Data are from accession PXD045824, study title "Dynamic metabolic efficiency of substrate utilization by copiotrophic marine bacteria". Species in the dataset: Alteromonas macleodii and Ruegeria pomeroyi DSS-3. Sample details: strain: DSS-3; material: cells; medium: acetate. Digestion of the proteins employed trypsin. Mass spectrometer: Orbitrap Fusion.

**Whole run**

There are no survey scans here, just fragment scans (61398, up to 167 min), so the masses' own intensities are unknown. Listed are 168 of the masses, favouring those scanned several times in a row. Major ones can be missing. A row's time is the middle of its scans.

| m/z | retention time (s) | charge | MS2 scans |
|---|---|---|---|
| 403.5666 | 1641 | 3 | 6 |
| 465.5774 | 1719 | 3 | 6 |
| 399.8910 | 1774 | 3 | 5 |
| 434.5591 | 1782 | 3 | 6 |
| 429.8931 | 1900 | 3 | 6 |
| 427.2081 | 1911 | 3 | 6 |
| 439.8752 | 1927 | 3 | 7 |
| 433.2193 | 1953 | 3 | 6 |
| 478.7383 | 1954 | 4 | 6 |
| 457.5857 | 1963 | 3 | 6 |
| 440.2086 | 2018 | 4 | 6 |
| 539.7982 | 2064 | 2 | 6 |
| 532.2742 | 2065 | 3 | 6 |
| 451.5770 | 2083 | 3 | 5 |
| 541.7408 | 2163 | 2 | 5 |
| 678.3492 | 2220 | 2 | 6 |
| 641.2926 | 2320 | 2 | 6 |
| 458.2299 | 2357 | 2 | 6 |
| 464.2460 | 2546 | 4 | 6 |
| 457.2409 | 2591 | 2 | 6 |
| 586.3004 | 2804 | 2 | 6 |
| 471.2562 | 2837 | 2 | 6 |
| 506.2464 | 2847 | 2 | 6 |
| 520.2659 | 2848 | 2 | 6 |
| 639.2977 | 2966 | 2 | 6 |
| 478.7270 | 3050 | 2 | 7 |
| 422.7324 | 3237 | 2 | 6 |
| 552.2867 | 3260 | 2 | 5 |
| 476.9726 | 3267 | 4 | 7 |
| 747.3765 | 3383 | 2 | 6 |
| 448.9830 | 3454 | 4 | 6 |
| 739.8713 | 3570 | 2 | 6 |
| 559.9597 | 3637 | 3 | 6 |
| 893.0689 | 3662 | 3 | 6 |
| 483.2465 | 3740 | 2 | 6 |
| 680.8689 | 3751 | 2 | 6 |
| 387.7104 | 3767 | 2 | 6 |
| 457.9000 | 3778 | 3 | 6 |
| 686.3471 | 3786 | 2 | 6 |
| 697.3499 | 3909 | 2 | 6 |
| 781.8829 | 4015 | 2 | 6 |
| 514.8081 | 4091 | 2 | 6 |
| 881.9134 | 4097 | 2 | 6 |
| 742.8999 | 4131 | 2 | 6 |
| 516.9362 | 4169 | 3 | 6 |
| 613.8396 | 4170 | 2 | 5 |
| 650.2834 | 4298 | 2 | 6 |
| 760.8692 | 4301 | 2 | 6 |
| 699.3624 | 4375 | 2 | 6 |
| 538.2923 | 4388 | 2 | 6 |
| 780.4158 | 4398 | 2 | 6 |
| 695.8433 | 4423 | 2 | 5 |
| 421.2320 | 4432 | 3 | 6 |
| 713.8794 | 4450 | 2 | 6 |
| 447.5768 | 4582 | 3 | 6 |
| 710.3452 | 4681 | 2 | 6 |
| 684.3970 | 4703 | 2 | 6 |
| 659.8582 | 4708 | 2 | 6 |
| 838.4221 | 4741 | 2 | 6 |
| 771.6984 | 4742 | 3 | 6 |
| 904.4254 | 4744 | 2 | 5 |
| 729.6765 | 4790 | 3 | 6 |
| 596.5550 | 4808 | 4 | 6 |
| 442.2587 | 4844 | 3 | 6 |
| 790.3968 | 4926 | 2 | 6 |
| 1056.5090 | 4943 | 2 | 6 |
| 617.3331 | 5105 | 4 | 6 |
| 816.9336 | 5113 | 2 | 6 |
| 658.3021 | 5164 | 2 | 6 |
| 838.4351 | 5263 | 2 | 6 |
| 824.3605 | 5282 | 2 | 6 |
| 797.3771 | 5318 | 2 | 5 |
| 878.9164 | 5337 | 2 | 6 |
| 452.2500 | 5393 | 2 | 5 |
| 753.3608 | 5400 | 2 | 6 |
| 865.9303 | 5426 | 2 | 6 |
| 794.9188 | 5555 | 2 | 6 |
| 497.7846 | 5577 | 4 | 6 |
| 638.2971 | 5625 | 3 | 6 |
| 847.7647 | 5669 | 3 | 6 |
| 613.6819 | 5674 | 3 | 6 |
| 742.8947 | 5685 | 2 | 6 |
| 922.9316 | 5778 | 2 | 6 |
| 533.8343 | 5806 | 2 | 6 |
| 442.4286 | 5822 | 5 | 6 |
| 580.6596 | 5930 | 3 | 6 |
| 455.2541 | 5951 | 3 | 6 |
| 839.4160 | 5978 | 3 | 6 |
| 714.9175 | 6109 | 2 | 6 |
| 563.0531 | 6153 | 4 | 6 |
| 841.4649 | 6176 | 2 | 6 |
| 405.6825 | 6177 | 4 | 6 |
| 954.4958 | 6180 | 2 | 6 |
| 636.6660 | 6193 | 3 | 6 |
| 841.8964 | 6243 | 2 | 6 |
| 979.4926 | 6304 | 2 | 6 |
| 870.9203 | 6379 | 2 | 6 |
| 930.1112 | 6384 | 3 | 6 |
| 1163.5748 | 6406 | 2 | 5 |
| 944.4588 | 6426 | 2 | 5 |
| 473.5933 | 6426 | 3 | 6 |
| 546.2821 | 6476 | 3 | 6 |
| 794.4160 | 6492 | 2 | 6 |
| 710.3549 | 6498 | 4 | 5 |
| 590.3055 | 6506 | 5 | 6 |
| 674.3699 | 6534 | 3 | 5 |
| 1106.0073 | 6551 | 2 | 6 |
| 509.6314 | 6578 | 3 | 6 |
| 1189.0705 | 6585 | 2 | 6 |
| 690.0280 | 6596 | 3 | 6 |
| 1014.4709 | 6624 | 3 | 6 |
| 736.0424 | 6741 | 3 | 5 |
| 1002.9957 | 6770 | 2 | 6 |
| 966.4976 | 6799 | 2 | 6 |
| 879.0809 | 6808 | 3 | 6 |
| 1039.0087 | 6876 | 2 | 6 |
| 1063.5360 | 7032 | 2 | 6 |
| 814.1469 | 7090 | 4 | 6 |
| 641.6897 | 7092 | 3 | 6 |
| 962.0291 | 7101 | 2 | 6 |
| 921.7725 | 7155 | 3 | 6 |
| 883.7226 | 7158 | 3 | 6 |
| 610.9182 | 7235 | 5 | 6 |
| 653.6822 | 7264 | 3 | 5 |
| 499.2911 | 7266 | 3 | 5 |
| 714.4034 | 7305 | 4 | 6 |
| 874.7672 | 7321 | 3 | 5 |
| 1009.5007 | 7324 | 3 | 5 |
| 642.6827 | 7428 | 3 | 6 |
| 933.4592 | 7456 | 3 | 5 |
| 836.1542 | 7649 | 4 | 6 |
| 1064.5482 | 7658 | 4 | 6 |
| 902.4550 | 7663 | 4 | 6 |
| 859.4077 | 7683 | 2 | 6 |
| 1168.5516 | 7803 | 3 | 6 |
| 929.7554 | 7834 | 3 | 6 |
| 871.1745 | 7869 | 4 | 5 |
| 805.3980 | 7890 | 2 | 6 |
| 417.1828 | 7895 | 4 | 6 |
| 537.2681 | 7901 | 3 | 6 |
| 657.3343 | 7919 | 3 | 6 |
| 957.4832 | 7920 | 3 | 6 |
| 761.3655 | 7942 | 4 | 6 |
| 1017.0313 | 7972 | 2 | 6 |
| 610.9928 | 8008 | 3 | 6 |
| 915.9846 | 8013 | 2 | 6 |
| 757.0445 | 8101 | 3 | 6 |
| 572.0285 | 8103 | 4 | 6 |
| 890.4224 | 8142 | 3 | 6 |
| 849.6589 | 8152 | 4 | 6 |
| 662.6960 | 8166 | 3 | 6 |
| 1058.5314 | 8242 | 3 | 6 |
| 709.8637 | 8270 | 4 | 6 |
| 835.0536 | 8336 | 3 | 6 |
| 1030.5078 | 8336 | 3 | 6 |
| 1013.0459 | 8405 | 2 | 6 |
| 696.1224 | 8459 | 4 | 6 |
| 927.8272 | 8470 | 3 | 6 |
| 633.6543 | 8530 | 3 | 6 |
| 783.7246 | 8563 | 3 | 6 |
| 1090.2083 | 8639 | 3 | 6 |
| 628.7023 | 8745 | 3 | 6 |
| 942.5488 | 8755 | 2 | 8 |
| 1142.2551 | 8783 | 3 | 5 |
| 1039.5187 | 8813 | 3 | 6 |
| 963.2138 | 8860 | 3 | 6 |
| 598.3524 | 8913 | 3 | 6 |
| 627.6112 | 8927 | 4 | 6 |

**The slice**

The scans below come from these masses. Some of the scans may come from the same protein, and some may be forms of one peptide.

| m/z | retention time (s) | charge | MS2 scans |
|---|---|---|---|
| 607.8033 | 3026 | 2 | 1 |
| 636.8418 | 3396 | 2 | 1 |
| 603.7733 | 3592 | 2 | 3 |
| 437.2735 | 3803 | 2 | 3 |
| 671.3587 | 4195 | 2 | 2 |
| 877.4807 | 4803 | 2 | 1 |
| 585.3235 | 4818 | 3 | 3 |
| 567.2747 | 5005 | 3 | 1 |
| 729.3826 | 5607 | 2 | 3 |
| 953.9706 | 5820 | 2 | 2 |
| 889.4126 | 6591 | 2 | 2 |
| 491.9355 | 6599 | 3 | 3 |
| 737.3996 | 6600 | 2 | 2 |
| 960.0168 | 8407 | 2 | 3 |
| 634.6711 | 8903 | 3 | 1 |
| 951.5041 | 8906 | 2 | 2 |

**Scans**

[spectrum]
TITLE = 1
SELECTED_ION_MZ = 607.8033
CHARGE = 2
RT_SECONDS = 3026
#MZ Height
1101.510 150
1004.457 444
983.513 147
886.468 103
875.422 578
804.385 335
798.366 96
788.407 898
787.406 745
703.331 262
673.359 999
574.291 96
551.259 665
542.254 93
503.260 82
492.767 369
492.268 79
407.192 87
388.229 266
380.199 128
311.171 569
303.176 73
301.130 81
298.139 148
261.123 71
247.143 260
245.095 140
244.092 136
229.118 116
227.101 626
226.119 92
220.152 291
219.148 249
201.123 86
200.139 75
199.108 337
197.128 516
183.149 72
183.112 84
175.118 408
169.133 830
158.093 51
Peptide matches:
#1 IPEATEADVNR: 99%
Fragment annotation: 158.093 y1-NH3, 175.118 y1, 183.149 a2, 298.139 internal-PEA, 388.229 y3, 503.260 y4, 542.254 y10-H2O++, 551.259 y10++, 574.291 y5, 703.331 y6, 804.385 y7, 875.422 y8, 1004.457 y9, 1101.510 y10

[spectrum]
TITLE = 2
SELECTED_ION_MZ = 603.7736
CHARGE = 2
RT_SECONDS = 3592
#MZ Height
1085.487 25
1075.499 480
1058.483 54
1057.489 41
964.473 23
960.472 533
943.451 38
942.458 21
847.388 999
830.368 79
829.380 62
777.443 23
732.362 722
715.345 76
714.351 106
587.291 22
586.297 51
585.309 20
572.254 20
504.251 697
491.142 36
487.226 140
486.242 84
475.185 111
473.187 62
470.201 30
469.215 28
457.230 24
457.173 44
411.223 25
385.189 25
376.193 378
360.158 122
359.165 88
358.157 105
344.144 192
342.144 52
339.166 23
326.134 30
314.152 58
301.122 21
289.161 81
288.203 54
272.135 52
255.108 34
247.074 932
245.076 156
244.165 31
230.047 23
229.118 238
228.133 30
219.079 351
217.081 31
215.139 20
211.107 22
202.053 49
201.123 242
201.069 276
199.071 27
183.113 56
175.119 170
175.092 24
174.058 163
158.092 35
Peptide matches:
#1 MDLDEVQSNR: 99%
Fragment annotation: 158.092 y1-NH3, 175.119 y1, 201.123 internal-DL-CO, 217.081 internal-DE-CO, 219.079 a2, 228.133 internal-VQ, 229.118 internal-DL, 245.076 internal-DE, 247.074 b2, 272.135 y2-NH3, 289.161 y2, 342.144 b3-H2O, 344.144 internal-DLD, 358.157 internal-LDE, 359.165 y3-NH3, 360.158 b3, 376.193 y3, 457.173 b4-H2O, 457.230 internal-LDEV, 473.187 internal-DLDE, 475.185 b4, 486.242 y4-H2O, 487.226 y4-NH3, 504.251 y4, 585.309 y5-H2O, 586.297 y5-NH3, 714.351 y6-H2O, 732.362 y6, 829.380 y7-H2O, 830.368 y7-NH3, 847.388 y7, 942.458 y8-H2O, 943.451 y8-NH3, 960.472 y8, 1057.489 y9-H2O, 1075.499 y9

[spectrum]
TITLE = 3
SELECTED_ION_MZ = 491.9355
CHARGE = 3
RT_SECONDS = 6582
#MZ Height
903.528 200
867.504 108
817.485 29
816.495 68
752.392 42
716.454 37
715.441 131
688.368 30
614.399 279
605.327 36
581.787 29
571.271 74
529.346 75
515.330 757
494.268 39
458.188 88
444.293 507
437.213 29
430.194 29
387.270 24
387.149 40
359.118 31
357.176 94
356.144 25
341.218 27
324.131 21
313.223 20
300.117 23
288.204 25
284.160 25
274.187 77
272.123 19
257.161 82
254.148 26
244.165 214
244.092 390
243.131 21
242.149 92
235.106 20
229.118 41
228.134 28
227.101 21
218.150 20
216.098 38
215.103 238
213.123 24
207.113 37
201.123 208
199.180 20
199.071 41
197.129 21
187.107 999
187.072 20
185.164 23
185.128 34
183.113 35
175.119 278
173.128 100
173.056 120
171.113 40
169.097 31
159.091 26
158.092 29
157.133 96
Peptide matches:
#1 DVDGAISTTVAGIVR: 99%
Fragment annotation: 157.133 internal-AI-CO, 158.092 y1-NH3, 171.113 internal-VA, 173.056 internal-DG, 173.128 internal-IS-CO, 175.119 y1, 183.113 internal-IS-H2O, 185.128 internal-AI, 187.107 a2, 201.123 internal-IS, 215.103 b2, 228.134 internal-VAG, 242.149 internal-GAI, 244.092 internal-DGA, 257.161 y2-NH3, 272.123 internal-VDG, 274.187 y2, 341.218 internal-VAGI, 357.176 internal-DGAI, 387.149 b4, 387.270 y3, 430.194 a5, 444.293 y4, 458.188 b5, 515.330 y5, 571.271 b6, 614.399 y6, 715.441 y7, 816.495 y8, 903.528 y9

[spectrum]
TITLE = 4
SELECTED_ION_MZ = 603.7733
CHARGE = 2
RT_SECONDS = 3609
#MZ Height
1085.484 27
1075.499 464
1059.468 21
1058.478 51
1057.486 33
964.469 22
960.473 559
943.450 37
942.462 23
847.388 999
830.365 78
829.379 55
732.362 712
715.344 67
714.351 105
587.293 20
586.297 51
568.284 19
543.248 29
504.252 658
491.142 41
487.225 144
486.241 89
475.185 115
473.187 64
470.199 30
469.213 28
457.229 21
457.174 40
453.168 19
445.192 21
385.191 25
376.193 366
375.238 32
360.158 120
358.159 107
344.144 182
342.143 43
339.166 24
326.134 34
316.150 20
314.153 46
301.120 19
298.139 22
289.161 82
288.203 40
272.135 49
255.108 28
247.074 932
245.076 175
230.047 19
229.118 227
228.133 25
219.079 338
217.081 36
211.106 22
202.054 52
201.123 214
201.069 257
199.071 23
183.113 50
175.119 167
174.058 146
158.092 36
The same precursor as scan 2 and at about the same time. The peaks in common include scan 2's y1, y2, y3, y4, y6, y7, y8 and y9.
Peptide matches:
#1 MDLDEVQSNR: 99%
Fragment annotation: 158.092 y1-NH3, 175.119 y1, 201.123 internal-DL-CO, 217.081 internal-DE-CO, 219.079 a2, 228.133 internal-VQ, 229.118 internal-DL, 245.076 internal-DE, 247.074 b2, 272.135 y2-NH3, 289.161 y2, 342.143 b3-H2O, 344.144 internal-DLD, 358.159 internal-LDE, 360.158 b3, 376.193 y3, 457.174 b4-H2O, 457.229 internal-LDEV, 473.187 internal-DLDE, 475.185 b4, 486.241 y4-H2O, 487.225 y4-NH3, 504.252 y4, 586.297 y5-NH3, 714.351 y6-H2O, 732.362 y6, 829.379 y7-H2O, 830.365 y7-NH3, 847.388 y7, 942.462 y8-H2O, 943.450 y8-NH3, 960.473 y8, 1057.486 y9-H2O, 1058.478 y9-NH3, 1075.499 y9

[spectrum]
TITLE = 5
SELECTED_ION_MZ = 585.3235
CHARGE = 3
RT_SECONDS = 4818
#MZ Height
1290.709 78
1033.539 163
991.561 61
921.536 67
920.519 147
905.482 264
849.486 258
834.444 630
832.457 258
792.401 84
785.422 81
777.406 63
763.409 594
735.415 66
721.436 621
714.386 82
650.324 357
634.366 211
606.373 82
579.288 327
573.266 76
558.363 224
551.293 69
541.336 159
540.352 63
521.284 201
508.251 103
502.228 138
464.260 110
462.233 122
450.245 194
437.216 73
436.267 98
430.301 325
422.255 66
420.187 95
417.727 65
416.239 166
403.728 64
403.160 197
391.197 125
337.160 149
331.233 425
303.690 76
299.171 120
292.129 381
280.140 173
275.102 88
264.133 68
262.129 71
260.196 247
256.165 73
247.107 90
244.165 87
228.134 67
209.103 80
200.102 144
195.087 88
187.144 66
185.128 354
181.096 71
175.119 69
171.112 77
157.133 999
Peptide matches:
#1 AIAAHGLEAAQYQVALK: 99%
Fragment annotation: 157.133 a2, 171.112 internal-GL, 185.128 b2, 195.087 internal-HG, 200.102 internal-AQ, 209.103 internal-AH, 228.134 internal-QV, 256.165 b3, 260.196 y2, 264.133 internal-QY-CO, 280.140 internal-AAH, 292.129 internal-QY, 299.171 internal-QVA, 331.233 y3, 337.160 internal-AAHG, 391.197 internal-YQV, 417.727 b9++, 420.187 internal-QYQ, 430.301 y4, 436.267 a5, 437.216 internal-HGLE, 462.233 internal-YQVA, 464.260 b5, 521.284 b6, 541.336 y5-NH3, 558.363 y5, 606.373 a7, 634.366 b7, 714.386 y13++, 735.415 a8, 763.409 b8, 785.422 y15++, 832.457 y7-NH3, 834.444 b9, 849.486 y7, 905.482 b10, 920.519 y8, 991.561 y9, 1033.539 b11, 1290.709 y12

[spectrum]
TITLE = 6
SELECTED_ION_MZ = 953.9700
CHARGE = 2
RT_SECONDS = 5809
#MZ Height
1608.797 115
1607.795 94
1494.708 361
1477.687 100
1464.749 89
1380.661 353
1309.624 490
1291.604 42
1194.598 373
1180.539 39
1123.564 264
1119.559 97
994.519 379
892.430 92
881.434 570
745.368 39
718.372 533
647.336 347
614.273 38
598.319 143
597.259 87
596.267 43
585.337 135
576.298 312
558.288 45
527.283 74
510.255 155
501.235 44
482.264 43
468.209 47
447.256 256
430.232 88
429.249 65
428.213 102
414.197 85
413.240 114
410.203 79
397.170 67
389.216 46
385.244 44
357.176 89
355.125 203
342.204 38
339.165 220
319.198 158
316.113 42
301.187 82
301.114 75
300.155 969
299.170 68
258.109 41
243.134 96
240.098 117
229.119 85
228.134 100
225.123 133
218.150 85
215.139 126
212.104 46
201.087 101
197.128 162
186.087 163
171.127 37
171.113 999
Peptide matches:
#1 AVELNADAELYAAEQTAK: 99%
Fragment annotation: 171.113 b2, 186.087 internal-NA, 201.087 internal-AE, 215.139 internal-EL-CO, 218.150 y2, 225.123 internal-EL-H2O, 228.134 internal-LN, 229.119 internal-VE, 243.134 internal-EL, 299.170 internal-LNA, 300.155 b3, 301.114 internal-NAD, 301.187 y3-H2O, 316.113 internal-DAE, 319.198 y3, 339.165 internal-ELN-H2O, 342.204 internal-VEL, 357.176 internal-ELN, 385.244 a4, 413.240 b4, 414.197 internal-LNAD, 428.213 internal-ELNA, 429.249 y4-H2O, 430.232 y4-NH3, 447.256 y4, 510.255 b5-NH3, 527.283 b5, 558.288 y5-H2O, 576.298 y5, 598.319 b6, 647.336 y6, 718.372 y7, 881.434 y8, 994.519 y9, 1123.564 y10, 1194.598 y11, 1291.604 y12-H2O, 1309.624 y12, 1380.661 y13, 1477.687 y14-NH3, 1494.708 y14, 1607.795 y15, 1608.797 y15 M+1
Further peaks fit a co-eluting peptide: EQDAPFTGAVFC[+57.0215]PVANGK/2 at m/z 954.45, with 258.109 b2, 389.216 y4, 585.337 y6, 745.368 y7, 892.430 y8, 1119.559 y11

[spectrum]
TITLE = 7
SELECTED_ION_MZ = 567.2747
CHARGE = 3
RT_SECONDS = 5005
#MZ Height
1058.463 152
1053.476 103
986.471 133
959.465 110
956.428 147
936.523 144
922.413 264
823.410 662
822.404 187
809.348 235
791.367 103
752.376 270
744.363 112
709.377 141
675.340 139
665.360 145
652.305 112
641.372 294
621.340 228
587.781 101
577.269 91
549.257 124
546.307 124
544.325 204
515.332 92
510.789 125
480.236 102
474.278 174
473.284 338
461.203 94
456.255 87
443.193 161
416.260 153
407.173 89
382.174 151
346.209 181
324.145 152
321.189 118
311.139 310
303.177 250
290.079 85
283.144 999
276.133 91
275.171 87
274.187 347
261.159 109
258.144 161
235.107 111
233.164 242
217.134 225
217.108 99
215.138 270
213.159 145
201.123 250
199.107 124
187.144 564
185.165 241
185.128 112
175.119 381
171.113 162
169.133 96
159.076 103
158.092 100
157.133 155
Peptide matches: no peptide assigned

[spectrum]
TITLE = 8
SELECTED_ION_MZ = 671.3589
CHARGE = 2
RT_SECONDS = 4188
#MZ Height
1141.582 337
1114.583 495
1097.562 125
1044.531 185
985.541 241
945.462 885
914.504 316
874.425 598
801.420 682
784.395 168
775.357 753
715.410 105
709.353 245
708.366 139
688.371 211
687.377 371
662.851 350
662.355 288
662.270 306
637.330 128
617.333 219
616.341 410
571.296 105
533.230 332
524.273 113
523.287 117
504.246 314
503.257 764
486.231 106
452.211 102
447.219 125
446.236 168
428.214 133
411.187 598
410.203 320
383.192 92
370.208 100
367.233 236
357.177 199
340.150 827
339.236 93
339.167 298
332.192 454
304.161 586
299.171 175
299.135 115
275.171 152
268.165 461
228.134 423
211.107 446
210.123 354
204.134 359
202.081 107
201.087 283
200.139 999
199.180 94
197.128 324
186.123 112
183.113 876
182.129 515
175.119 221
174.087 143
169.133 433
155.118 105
Peptide matches:
#1 QVEALNALGNGAGK: 99%
Fragment annotation: 186.123 y2-H2O, 200.139 a2, 201.087 internal-EA, 204.134 y2, 210.123 b2-H2O, 211.107 b2-NH3, 228.134 b2, 275.171 y3, 299.171 internal-ALN, 332.192 y4, 339.167 b3-H2O, 340.150 b3-NH3, 357.177 b3, 370.208 internal-ALNA, 410.203 b4-H2O, 411.187 b4-NH3, 428.214 b4, 446.236 y5, 486.231 y6-NH3, 503.257 y6, 523.287 b5-H2O, 524.273 b5-NH3, 616.341 y7, 637.330 b6-H2O, 662.355 precursor-H2O++, 662.851 precursor-NH3++, 687.377 y8, 708.366 b7-H2O, 709.353 b7-NH3, 784.395 y9-NH3, 801.420 y9, 914.504 y10, 985.541 y11, 1097.562 y12-NH3, 1114.583 y12
Further peaks fit a co-eluting peptide: NSPVAVIEGGDER/2 at m/z 671.83, with 175.119 y1, 202.081 b2, 299.135 b3, 304.161 y2, 533.230 y5, 662.270 y6, 775.357 y7, 874.425 y8, 945.462 y9, 1044.531 y10, 1141.582 y11

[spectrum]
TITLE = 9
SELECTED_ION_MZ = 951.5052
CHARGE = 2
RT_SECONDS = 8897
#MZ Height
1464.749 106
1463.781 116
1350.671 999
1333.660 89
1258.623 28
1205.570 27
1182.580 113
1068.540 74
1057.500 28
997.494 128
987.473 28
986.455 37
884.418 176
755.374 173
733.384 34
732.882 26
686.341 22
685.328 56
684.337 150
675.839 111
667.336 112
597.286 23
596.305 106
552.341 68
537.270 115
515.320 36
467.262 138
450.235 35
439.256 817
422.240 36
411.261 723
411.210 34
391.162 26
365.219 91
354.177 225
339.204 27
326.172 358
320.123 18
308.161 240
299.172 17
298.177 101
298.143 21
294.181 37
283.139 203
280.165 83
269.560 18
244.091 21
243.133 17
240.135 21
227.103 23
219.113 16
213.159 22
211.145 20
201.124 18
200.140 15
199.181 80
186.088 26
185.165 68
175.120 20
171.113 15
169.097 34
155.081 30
Peptide matches:
#1 [-17.0265]-QTIILPANALEAFGDAFK: 99%
Fragment annotation: 169.097 internal-PA, 186.088 internal-AN, 211.145 internal-LP, 219.113 internal-AF, 243.133 internal-LE, 244.091 internal-GDA, 283.139 internal-PAN, 294.181 y2, 298.177 a3, 299.172 internal-NAL, 308.161 b3-H2O, 320.123 internal-FGD, 326.172 b3, 354.177 internal-PANA, 365.219 y3, 391.162 internal-AFGD, 411.261 a4, 439.256 b4, 467.262 internal-PANAL, 537.270 y5, 552.341 b5, 596.305 internal-PANALE, 675.839 y13++, 684.337 y6, 755.374 y7, 884.418 y8, 997.494 y9, 1068.540 y10, 1182.580 y11, 1350.671 y13

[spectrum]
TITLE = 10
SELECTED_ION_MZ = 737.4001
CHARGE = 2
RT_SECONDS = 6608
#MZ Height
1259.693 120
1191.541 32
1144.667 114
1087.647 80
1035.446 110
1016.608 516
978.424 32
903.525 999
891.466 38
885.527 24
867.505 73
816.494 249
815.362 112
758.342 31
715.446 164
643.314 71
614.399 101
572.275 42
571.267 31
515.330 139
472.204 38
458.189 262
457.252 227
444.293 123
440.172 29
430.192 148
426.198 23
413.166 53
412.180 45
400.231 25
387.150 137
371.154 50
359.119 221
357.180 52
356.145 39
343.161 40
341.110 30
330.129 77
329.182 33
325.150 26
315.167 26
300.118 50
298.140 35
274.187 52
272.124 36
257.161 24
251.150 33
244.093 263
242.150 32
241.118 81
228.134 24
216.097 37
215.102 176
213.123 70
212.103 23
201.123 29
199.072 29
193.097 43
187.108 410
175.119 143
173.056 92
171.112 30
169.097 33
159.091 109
Same neutral mass as scan 3, at another charge and at about the same time. Shared peaks include that scan's y1, y2, y4, y5, y6, y7, y8 and y9.
Peptide matches:
#1 DVDGAISTTVAGIVR: 99%
Fragment annotation: 171.112 internal-VA, 173.056 internal-DG, 175.119 y1, 187.108 a2, 201.123 internal-IS, 215.102 b2, 228.134 internal-VAG, 242.150 internal-GAI, 244.093 internal-DGA, 257.161 y2-NH3, 272.124 internal-VDG, 274.187 y2, 329.182 internal-GAIS, 330.129 b3, 343.161 internal-VDGA, 387.150 b4, 430.192 a5, 440.172 b5-H2O, 444.293 y4, 458.189 b5, 515.330 y5, 571.267 b6, 614.399 y6, 715.446 y7, 816.494 y8, 903.525 y9, 1016.608 y10, 1087.647 y11, 1144.667 y12, 1259.693 y13

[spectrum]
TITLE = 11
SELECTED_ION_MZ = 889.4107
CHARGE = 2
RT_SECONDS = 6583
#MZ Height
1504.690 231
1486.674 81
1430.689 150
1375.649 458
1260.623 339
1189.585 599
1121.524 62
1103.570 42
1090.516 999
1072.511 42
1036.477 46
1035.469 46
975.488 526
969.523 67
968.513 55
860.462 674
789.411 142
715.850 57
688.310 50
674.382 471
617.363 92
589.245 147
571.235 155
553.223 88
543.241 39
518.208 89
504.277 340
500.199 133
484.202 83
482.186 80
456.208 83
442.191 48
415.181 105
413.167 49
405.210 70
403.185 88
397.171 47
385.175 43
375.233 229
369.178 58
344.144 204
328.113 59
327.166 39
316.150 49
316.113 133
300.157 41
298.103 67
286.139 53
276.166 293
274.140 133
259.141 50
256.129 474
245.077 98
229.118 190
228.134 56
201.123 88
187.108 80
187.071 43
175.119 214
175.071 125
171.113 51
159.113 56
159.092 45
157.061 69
Peptide matches:
#1 SSVEDAVDDWGIEVTR: 99%
Fragment annotation: 157.061 b2-H2O, 159.092 imm(W), 159.113 internal-SV-CO, 171.113 internal-AV, 175.071 b2, 175.119 y1, 187.071 internal-DA, 187.108 internal-SV, 201.123 internal-VT, 229.118 internal-VE, 245.077 internal-ED, 256.129 b3-H2O, 259.141 y2-NH3, 274.140 b3, 276.166 y2, 286.139 internal-DAV, 298.103 internal-EDA-H2O, 300.157 internal-GIE, 316.113 internal-EDA, 316.150 internal-SVE, 344.144 internal-VED, 375.233 y3, 385.175 b4-H2O, 403.185 b4, 415.181 internal-VEDA, 500.199 b5-H2O, 504.277 y4, 518.208 b5, 571.235 b6-H2O, 589.245 b6, 617.363 y5, 674.382 y6, 688.310 b7, 860.462 y7, 975.488 y8, 1072.511 y9-H2O, 1090.516 y9, 1189.585 y10, 1260.623 y11, 1375.649 y12, 1486.674 y13-H2O, 1504.690 y13
Further peaks fit a co-eluting peptide: AGISFGKDDMVIPDDKWGIVDETR/3 at m/z 888.77, with 405.210 y3, 789.411 y7, 1121.524 b11, 1430.689 y12

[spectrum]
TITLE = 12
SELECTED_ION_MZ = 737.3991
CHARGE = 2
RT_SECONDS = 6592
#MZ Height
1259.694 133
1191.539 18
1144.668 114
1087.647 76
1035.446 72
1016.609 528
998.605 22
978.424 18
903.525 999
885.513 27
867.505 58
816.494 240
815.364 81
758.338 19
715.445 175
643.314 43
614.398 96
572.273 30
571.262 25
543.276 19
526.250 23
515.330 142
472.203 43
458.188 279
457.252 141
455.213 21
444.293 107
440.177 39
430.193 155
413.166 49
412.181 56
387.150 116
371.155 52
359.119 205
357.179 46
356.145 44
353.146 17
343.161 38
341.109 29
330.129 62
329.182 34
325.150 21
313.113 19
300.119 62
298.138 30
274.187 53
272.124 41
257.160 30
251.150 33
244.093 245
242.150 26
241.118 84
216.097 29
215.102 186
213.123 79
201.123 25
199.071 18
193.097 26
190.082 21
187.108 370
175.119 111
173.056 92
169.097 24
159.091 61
The same neutral mass as scan 3, at another charge and at about the same time. The peaks in common include scan 3's y1, y2, y4, y5, y6, y7, y8 and y9.
Peptide matches:
#1 DVDGAISTTVAGIVR: 99%
Fragment annotation: 173.056 internal-DG, 175.119 y1, 187.108 a2, 201.123 internal-IS, 215.102 b2, 242.150 internal-GAI, 244.093 internal-DGA, 257.160 y2-NH3, 272.124 internal-VDG, 274.187 y2, 329.182 internal-GAIS, 330.129 b3, 343.161 internal-VDGA, 357.179 internal-DGAI, 387.150 b4, 430.193 a5, 440.177 b5-H2O, 444.293 y4, 458.188 b5, 515.330 y5, 614.398 y6, 715.445 y7, 816.494 y8, 885.513 y9-H2O, 903.525 y9, 998.605 y10-H2O, 1016.609 y10, 1087.647 y11, 1144.668 y12, 1259.694 y13

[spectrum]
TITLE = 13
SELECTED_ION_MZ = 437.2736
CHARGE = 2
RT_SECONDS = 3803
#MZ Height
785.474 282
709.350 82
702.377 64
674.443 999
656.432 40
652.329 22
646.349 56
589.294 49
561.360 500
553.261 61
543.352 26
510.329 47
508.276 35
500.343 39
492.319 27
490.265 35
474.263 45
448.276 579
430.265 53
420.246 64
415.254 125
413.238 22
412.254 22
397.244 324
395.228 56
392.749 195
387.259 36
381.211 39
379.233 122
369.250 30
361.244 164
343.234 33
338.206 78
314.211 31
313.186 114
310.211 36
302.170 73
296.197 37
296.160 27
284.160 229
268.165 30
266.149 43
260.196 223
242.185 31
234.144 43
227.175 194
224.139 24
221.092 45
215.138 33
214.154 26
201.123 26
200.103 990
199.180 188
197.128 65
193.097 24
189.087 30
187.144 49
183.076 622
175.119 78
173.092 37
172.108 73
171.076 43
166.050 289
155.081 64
Peptide matches:
#1 AQLISTIK: 99%
Fragment annotation: 171.076 internal-ST-H2O, 172.108 a2, 183.076 b2-NH3, 187.144 internal-TI-CO, 189.087 internal-ST, 197.128 internal-TI-H2O, 199.180 internal-LI-CO, 200.103 b2, 201.123 internal-IS, 215.138 internal-TI, 227.175 internal-LI, 242.185 y2-H2O, 260.196 y2, 284.160 internal-IST-H2O, 296.160 b3-NH3, 302.170 internal-IST, 313.186 b3, 343.234 y3-H2O, 361.244 y3, 392.749 y7-H2O++, 415.254 internal-LIST, 430.265 y4-H2O, 448.276 y4, 543.352 y5-H2O, 561.360 y5, 656.432 y6-H2O, 674.443 y6, 785.474 y7-NH3

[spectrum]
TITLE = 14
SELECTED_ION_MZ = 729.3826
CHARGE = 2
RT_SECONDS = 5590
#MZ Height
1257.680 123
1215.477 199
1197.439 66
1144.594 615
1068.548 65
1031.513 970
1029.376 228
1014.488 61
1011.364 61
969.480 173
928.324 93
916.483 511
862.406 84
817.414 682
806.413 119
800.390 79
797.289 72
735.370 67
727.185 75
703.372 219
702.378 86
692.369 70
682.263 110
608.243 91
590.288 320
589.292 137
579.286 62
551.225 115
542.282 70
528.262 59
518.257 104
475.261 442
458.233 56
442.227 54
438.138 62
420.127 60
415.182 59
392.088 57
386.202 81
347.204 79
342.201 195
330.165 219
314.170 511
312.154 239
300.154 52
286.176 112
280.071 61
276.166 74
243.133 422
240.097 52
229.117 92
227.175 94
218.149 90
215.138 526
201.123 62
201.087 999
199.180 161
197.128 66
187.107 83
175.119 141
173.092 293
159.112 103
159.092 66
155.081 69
Peptide matches:
#1 AEILDVNLDQATR: 99%
Fragment annotation: 173.092 a2, 175.119 y1, 199.180 internal-IL-CO, 201.087 b2, 201.123 internal-LD-CO, 215.138 internal-EI-CO, 227.175 internal-IL, 229.117 internal-LD, 243.133 internal-EI, 276.166 y2, 286.176 a3, 314.170 b3, 342.201 internal-ILD, 347.204 y3, 442.227 internal-LDVN, 458.233 y4-NH3, 475.261 y4, 542.282 b5, 590.288 y5, 703.372 y6, 800.390 y7-NH3, 817.414 y7, 916.483 y8, 1014.488 y9-NH3, 1031.513 y9, 1144.594 y10, 1257.680 y11

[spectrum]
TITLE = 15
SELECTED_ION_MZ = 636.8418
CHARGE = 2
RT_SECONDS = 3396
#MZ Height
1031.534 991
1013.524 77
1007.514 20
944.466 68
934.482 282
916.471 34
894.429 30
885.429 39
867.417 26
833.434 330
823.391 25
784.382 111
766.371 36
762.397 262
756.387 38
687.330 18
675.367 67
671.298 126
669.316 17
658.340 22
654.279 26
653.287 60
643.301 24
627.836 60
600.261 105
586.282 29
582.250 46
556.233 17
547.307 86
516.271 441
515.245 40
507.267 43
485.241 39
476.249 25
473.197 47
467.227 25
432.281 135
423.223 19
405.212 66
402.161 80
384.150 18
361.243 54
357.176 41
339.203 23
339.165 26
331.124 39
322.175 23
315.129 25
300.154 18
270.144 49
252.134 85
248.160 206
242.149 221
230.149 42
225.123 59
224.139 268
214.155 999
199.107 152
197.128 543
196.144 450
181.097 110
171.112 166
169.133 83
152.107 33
Peptide matches:
#1 QLPTASQDAITK: 99%
Fragment annotation: 171.112 internal-PT-CO, 181.097 internal-PT-H2O, 199.107 internal-PT, 214.155 a2, 224.139 b2-H2O, 225.123 b2-NH3, 230.149 y2-H2O, 242.149 b2, 248.160 y2, 252.134 internal-PTA-H2O, 270.144 internal-PTA, 300.154 internal-DAI, 315.129 internal-QDA, 322.175 b3-NH3, 331.124 internal-SQD, 339.203 b3, 357.176 internal-PTAS, 361.243 y3, 402.161 internal-ASQD, 423.223 b4-NH3, 432.281 y4, 507.267 y10-H2O++, 516.271 y10++, 547.307 y5, 600.261 internal-PTASQD, 627.836 precursor-H2O++, 658.340 y6-NH3, 675.367 y6, 762.397 y7, 823.391 b8-H2O, 833.434 y8, 894.429 b9-H2O, 916.471 y9-H2O, 934.482 y9, 1007.514 b10-H2O, 1013.524 y10-H2O, 1031.534 y10

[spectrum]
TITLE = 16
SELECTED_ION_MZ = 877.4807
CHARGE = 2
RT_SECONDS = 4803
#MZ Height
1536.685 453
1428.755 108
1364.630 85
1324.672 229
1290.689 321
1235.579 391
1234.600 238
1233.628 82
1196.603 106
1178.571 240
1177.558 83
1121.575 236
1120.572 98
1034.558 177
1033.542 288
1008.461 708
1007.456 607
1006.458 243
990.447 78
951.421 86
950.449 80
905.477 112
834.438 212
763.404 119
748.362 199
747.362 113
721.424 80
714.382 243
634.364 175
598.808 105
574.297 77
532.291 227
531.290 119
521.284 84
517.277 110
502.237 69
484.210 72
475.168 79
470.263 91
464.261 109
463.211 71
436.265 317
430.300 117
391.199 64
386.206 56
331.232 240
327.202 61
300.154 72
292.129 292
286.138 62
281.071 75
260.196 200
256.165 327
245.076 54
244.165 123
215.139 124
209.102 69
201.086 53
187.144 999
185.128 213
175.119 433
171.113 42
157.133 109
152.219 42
The same neutral mass as scan 5, at another charge and at about the same time. Shared peaks include scan 5's b9, b10, b11, y2, y3, y4, y12 and y13++.
Peptide matches:
#1 AIAAHGLEAAQYQVALK: 99%
Fragment annotation: 157.133 a2, 185.128 b2, 256.165 b3, 260.196 y2, 300.154 internal-GLE, 327.202 b4, 331.232 y3, 391.199 internal-YQV, 430.300 y4, 436.265 a5, 464.261 b5, 517.277 b11++, 521.284 b6, 598.808 b12++, 634.364 b7, 714.382 y13++, 721.424 y6, 763.404 b8, 834.438 b9, 905.477 b10, 1033.542 b11, 1196.603 b12, 1290.689 y12, 1324.672 b13

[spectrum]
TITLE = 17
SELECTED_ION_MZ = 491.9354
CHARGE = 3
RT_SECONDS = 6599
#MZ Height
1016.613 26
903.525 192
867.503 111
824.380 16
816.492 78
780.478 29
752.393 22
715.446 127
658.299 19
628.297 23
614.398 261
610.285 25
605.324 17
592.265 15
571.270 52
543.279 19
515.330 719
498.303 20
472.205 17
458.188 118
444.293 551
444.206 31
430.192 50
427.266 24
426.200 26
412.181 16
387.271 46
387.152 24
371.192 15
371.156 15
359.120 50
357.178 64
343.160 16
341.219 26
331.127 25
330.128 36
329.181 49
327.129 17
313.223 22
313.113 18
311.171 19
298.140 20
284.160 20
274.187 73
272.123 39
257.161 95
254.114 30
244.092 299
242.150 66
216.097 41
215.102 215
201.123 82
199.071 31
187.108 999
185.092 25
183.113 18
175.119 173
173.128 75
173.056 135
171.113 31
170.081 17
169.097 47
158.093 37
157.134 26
The same precursor as scan 3 and at about the same time. Shared peaks include that scan's y2, y3, y4, y5, y6, y7, y8 and y9.
Peptide matches:
#1 DVDGAISTTVAGIVR: 99%
Fragment annotation: 158.093 y1-NH3, 171.113 internal-VA, 173.056 internal-DG, 173.128 internal-IS-CO, 175.119 y1, 183.113 internal-IS-H2O, 187.108 a2, 201.123 internal-IS, 215.102 b2, 242.150 internal-GAI, 244.092 internal-DGA, 257.161 y2-NH3, 272.123 internal-VDG, 274.187 y2, 329.181 internal-GAIS, 330.128 b3, 341.219 internal-VAGI, 343.160 internal-VDGA, 357.178 internal-DGAI, 387.152 b4, 387.271 y3, 427.266 y4-NH3, 430.192 a5, 444.293 y4, 458.188 b5, 498.303 y5-NH3, 515.330 y5, 543.279 a6, 571.270 b6, 614.398 y6, 658.299 b7, 715.446 y7, 816.492 y8, 903.525 y9, 1016.613 y10

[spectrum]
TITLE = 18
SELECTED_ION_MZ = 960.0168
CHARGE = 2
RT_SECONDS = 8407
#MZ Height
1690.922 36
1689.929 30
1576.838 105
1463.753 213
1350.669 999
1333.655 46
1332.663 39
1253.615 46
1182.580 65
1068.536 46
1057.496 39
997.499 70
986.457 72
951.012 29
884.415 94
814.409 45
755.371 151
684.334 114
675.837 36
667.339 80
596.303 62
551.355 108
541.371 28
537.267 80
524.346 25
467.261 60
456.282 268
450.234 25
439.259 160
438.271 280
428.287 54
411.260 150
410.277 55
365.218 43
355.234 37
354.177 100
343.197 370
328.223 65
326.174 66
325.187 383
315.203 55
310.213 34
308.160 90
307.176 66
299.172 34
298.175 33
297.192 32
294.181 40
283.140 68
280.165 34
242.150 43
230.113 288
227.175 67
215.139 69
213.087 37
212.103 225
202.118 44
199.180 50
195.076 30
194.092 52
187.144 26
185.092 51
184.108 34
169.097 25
Compared with scan 9, the neutral mass is about 17.02 Da heavier. Shared peaks include scan 9's y6, y7, y8, y9, y10, y11, y13 and y13++. Moved by the same mass: scan 9's b3 to 343.197, b4 to 456.282.
Peptide matches:
#1 QTIILPANALEAFGDAFK: 99%
Fragment annotation: 169.097 internal-PA, 187.144 internal-TI-CO, 199.180 internal-II-CO, 202.118 a2, 212.103 b2-H2O, 213.087 b2-NH3, 215.139 internal-TI, 227.175 internal-II, 230.113 b2, 283.140 internal-PAN, 294.181 y2, 299.172 internal-NAL, 310.213 internal-TII-H2O, 315.203 a3, 325.187 b3-H2O, 326.174 b3-NH3, 328.223 internal-TII, 343.197 b3, 354.177 internal-PANA, 365.218 y3, 428.287 a4, 438.271 b4-H2O, 439.259 b4-NH3, 456.282 b4, 467.261 internal-PANAL, 537.267 y5, 551.355 b5-H2O, 596.303 internal-PANALE, 675.837 y13++, 684.334 y6, 755.371 y7, 884.415 y8, 951.012 precursor-H2O++, 997.499 y9, 1068.536 y10, 1182.580 y11, 1253.615 y12, 1332.663 y13-H2O, 1350.669 y13, 1463.753 y14, 1576.838 y15, 1689.929 y16, 1690.922 y16 M+1

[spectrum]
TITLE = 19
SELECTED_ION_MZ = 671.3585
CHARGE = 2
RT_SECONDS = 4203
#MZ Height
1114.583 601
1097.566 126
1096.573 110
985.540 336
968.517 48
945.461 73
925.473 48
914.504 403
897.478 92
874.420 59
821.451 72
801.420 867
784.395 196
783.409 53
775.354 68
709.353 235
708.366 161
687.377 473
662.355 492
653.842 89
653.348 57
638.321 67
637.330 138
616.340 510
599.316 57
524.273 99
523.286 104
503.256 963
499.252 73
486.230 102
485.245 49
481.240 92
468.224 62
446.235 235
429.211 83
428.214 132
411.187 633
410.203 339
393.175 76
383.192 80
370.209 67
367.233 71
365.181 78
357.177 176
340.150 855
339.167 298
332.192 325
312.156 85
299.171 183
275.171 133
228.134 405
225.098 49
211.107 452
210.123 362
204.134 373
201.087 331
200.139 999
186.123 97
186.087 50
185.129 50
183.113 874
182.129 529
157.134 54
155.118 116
The same precursor as scan 8 and at about the same time. Recurring here: that scan's y5, y6, y7, y8, y9, y10, y11 and y12.
Peptide matches:
#1 QVEALNALGNGAGK: 99%
Fragment annotation: 157.134 internal-AL-CO, 185.129 internal-AL, 186.087 internal-NA, 186.123 y2-H2O, 200.139 a2, 201.087 internal-EA, 204.134 y2, 210.123 b2-H2O, 211.107 b2-NH3, 228.134 b2, 275.171 y3, 299.171 internal-ALN, 332.192 y4, 339.167 b3-H2O, 340.150 b3-NH3, 357.177 b3, 370.209 internal-ALNA, 410.203 b4-H2O, 411.187 b4-NH3, 428.214 b4, 429.211 y5-NH3, 446.235 y5, 486.230 y6-NH3, 503.256 y6, 523.286 b5-H2O, 524.273 b5-NH3, 599.316 y7-NH3, 616.340 y7, 637.330 b6-H2O, 662.355 precursor-H2O++, 687.377 y8, 708.366 b7-H2O, 709.353 b7-NH3, 784.395 y9-NH3, 801.420 y9, 821.451 b8-H2O, 897.478 y10-NH3, 914.504 y10, 968.517 y11-NH3, 985.540 y11, 1096.573 y12-H2O, 1097.566 y12-NH3, 1114.583 y12

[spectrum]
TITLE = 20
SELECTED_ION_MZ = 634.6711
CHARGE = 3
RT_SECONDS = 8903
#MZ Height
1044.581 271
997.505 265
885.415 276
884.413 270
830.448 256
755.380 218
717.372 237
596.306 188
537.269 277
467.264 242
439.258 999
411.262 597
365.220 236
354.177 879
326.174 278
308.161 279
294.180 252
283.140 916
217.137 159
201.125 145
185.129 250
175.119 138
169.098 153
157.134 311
Same neutral mass as scan 9, at another charge and at about the same time. Shared peaks include that scan's b3, b4, y2, y3, y5, y7, y8 and y9.
Peptide matches:
#1 [-17.0265]-QTIILPANALEAFGDAFK: 90%
Fragment annotation: 283.140 internal-PAN, 294.180 y2, 308.161 b3-H2O, 326.174 b3, 354.177 internal-PANA, 365.220 y3, 411.262 a4, 439.258 b4, 467.264 internal-PANAL, 537.269 y5, 596.306 internal-PANALE, 755.380 y7, 884.413 y8, 885.415 y8 M+1, 997.505 y9

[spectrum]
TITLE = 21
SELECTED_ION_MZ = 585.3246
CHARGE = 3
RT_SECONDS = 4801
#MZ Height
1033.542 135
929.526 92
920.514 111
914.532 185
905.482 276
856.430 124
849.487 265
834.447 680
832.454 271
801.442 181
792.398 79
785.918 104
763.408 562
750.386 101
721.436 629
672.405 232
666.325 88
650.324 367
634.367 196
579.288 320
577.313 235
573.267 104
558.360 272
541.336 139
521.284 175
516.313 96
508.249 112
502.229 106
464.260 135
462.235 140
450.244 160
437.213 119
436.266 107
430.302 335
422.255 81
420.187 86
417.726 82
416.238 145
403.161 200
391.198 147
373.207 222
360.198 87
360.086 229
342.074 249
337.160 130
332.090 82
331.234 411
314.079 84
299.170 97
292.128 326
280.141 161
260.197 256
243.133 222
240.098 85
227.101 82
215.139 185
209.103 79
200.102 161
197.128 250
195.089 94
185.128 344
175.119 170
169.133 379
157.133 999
Same precursor as scan 5 and at about the same time. Recurring here: that scan's b10, b11, y2, y3, y4, y5, y7 and y8.
Peptide matches:
#1 AIAAHGLEAAQYQVALK: 99%
Fragment annotation: 157.133 a2, 185.128 b2, 195.089 internal-HG, 200.102 internal-AQ, 209.103 internal-AH, 215.139 internal-LE-CO, 243.133 internal-LE, 260.197 y2, 280.141 internal-AAH, 292.128 internal-QY, 299.170 internal-QVA, 331.234 y3, 337.160 internal-AAHG, 373.207 b8-H2O++, 391.198 internal-YQV, 417.726 b9++, 420.187 internal-QYQ, 430.302 y4, 436.266 a5, 437.213 internal-HGLE, 462.235 internal-YQVA, 464.260 b5, 521.284 b6, 541.336 y5-NH3, 558.360 y5, 634.367 b7, 763.408 b8, 832.454 y7-NH3, 834.447 b9, 849.487 y7, 905.482 b10, 920.514 y8, 1033.542 b11

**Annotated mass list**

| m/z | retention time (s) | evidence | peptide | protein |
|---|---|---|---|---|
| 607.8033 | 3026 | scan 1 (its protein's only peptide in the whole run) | IPEATEADVNR | Aldehyde dehydrogenase family protein (Q5LPY8) (rests on one peptide) |
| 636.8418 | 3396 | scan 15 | QLPTASQDAITK | SPFH domain/band 7 family protein (Q5LQ79) |
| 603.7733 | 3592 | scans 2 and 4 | MDLDEVQSNR | SPFH domain/band 7 family protein (Q5LQ79) |
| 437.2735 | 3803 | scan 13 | AQLISTIK | SPFH domain/band 7 family protein (Q5LQ79) |
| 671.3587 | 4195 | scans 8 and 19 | QVEALNALGNGAGK | SPFH domain/band 7 family protein (Q5LQ79) |
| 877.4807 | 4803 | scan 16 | AIAAHGLEAAQYQVALK | SPFH domain/band 7 family protein (Q5LQ79) |
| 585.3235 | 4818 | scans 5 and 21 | AIAAHGLEAAQYQVALK | SPFH domain/band 7 family protein (Q5LQ79) |
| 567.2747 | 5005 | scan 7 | no label | - |
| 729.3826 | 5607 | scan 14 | AEILDVNLDQATR | SPFH domain/band 7 family protein (Q5LQ79) |
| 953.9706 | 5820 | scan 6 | AVELNADAELYAAEQTAK | SPFH domain/band 7 family protein (Q5LQ79) |
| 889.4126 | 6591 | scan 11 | SSVEDAVDDWGIEVTR | SPFH domain/band 7 family protein (Q5LQ79) |
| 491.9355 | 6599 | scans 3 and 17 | DVDGAISTTVAGIVR | SPFH domain/band 7 family protein (Q5LQ79) |
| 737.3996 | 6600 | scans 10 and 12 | DVDGAISTTVAGIVR | SPFH domain/band 7 family protein (Q5LQ79) |
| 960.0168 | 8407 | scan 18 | QTIILPANALEAFGDAFK | SPFH domain/band 7 family protein (Q5LQ79) |
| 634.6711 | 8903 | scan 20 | [-17.0265]-QTIILPANALEAFGDAFK | SPFH domain/band 7 family protein (Q5LQ79) |
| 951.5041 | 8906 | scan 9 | [-17.0265]-QTIILPANALEAFGDAFK | SPFH domain/band 7 family protein (Q5LQ79) |

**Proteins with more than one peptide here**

- Scans 2, 3, 4, 5, 6, 8, 9, 10, 11, 12, 13, 14, 15, 16, 17, 18, 19, 20 and 21: 10 peptides of SPFH domain/band 7 family protein (SPO2617, Q5LQ79). These scans cover residues 76-87, 114-128, 134-180, 206-223 and 242-290 of its 296 residues.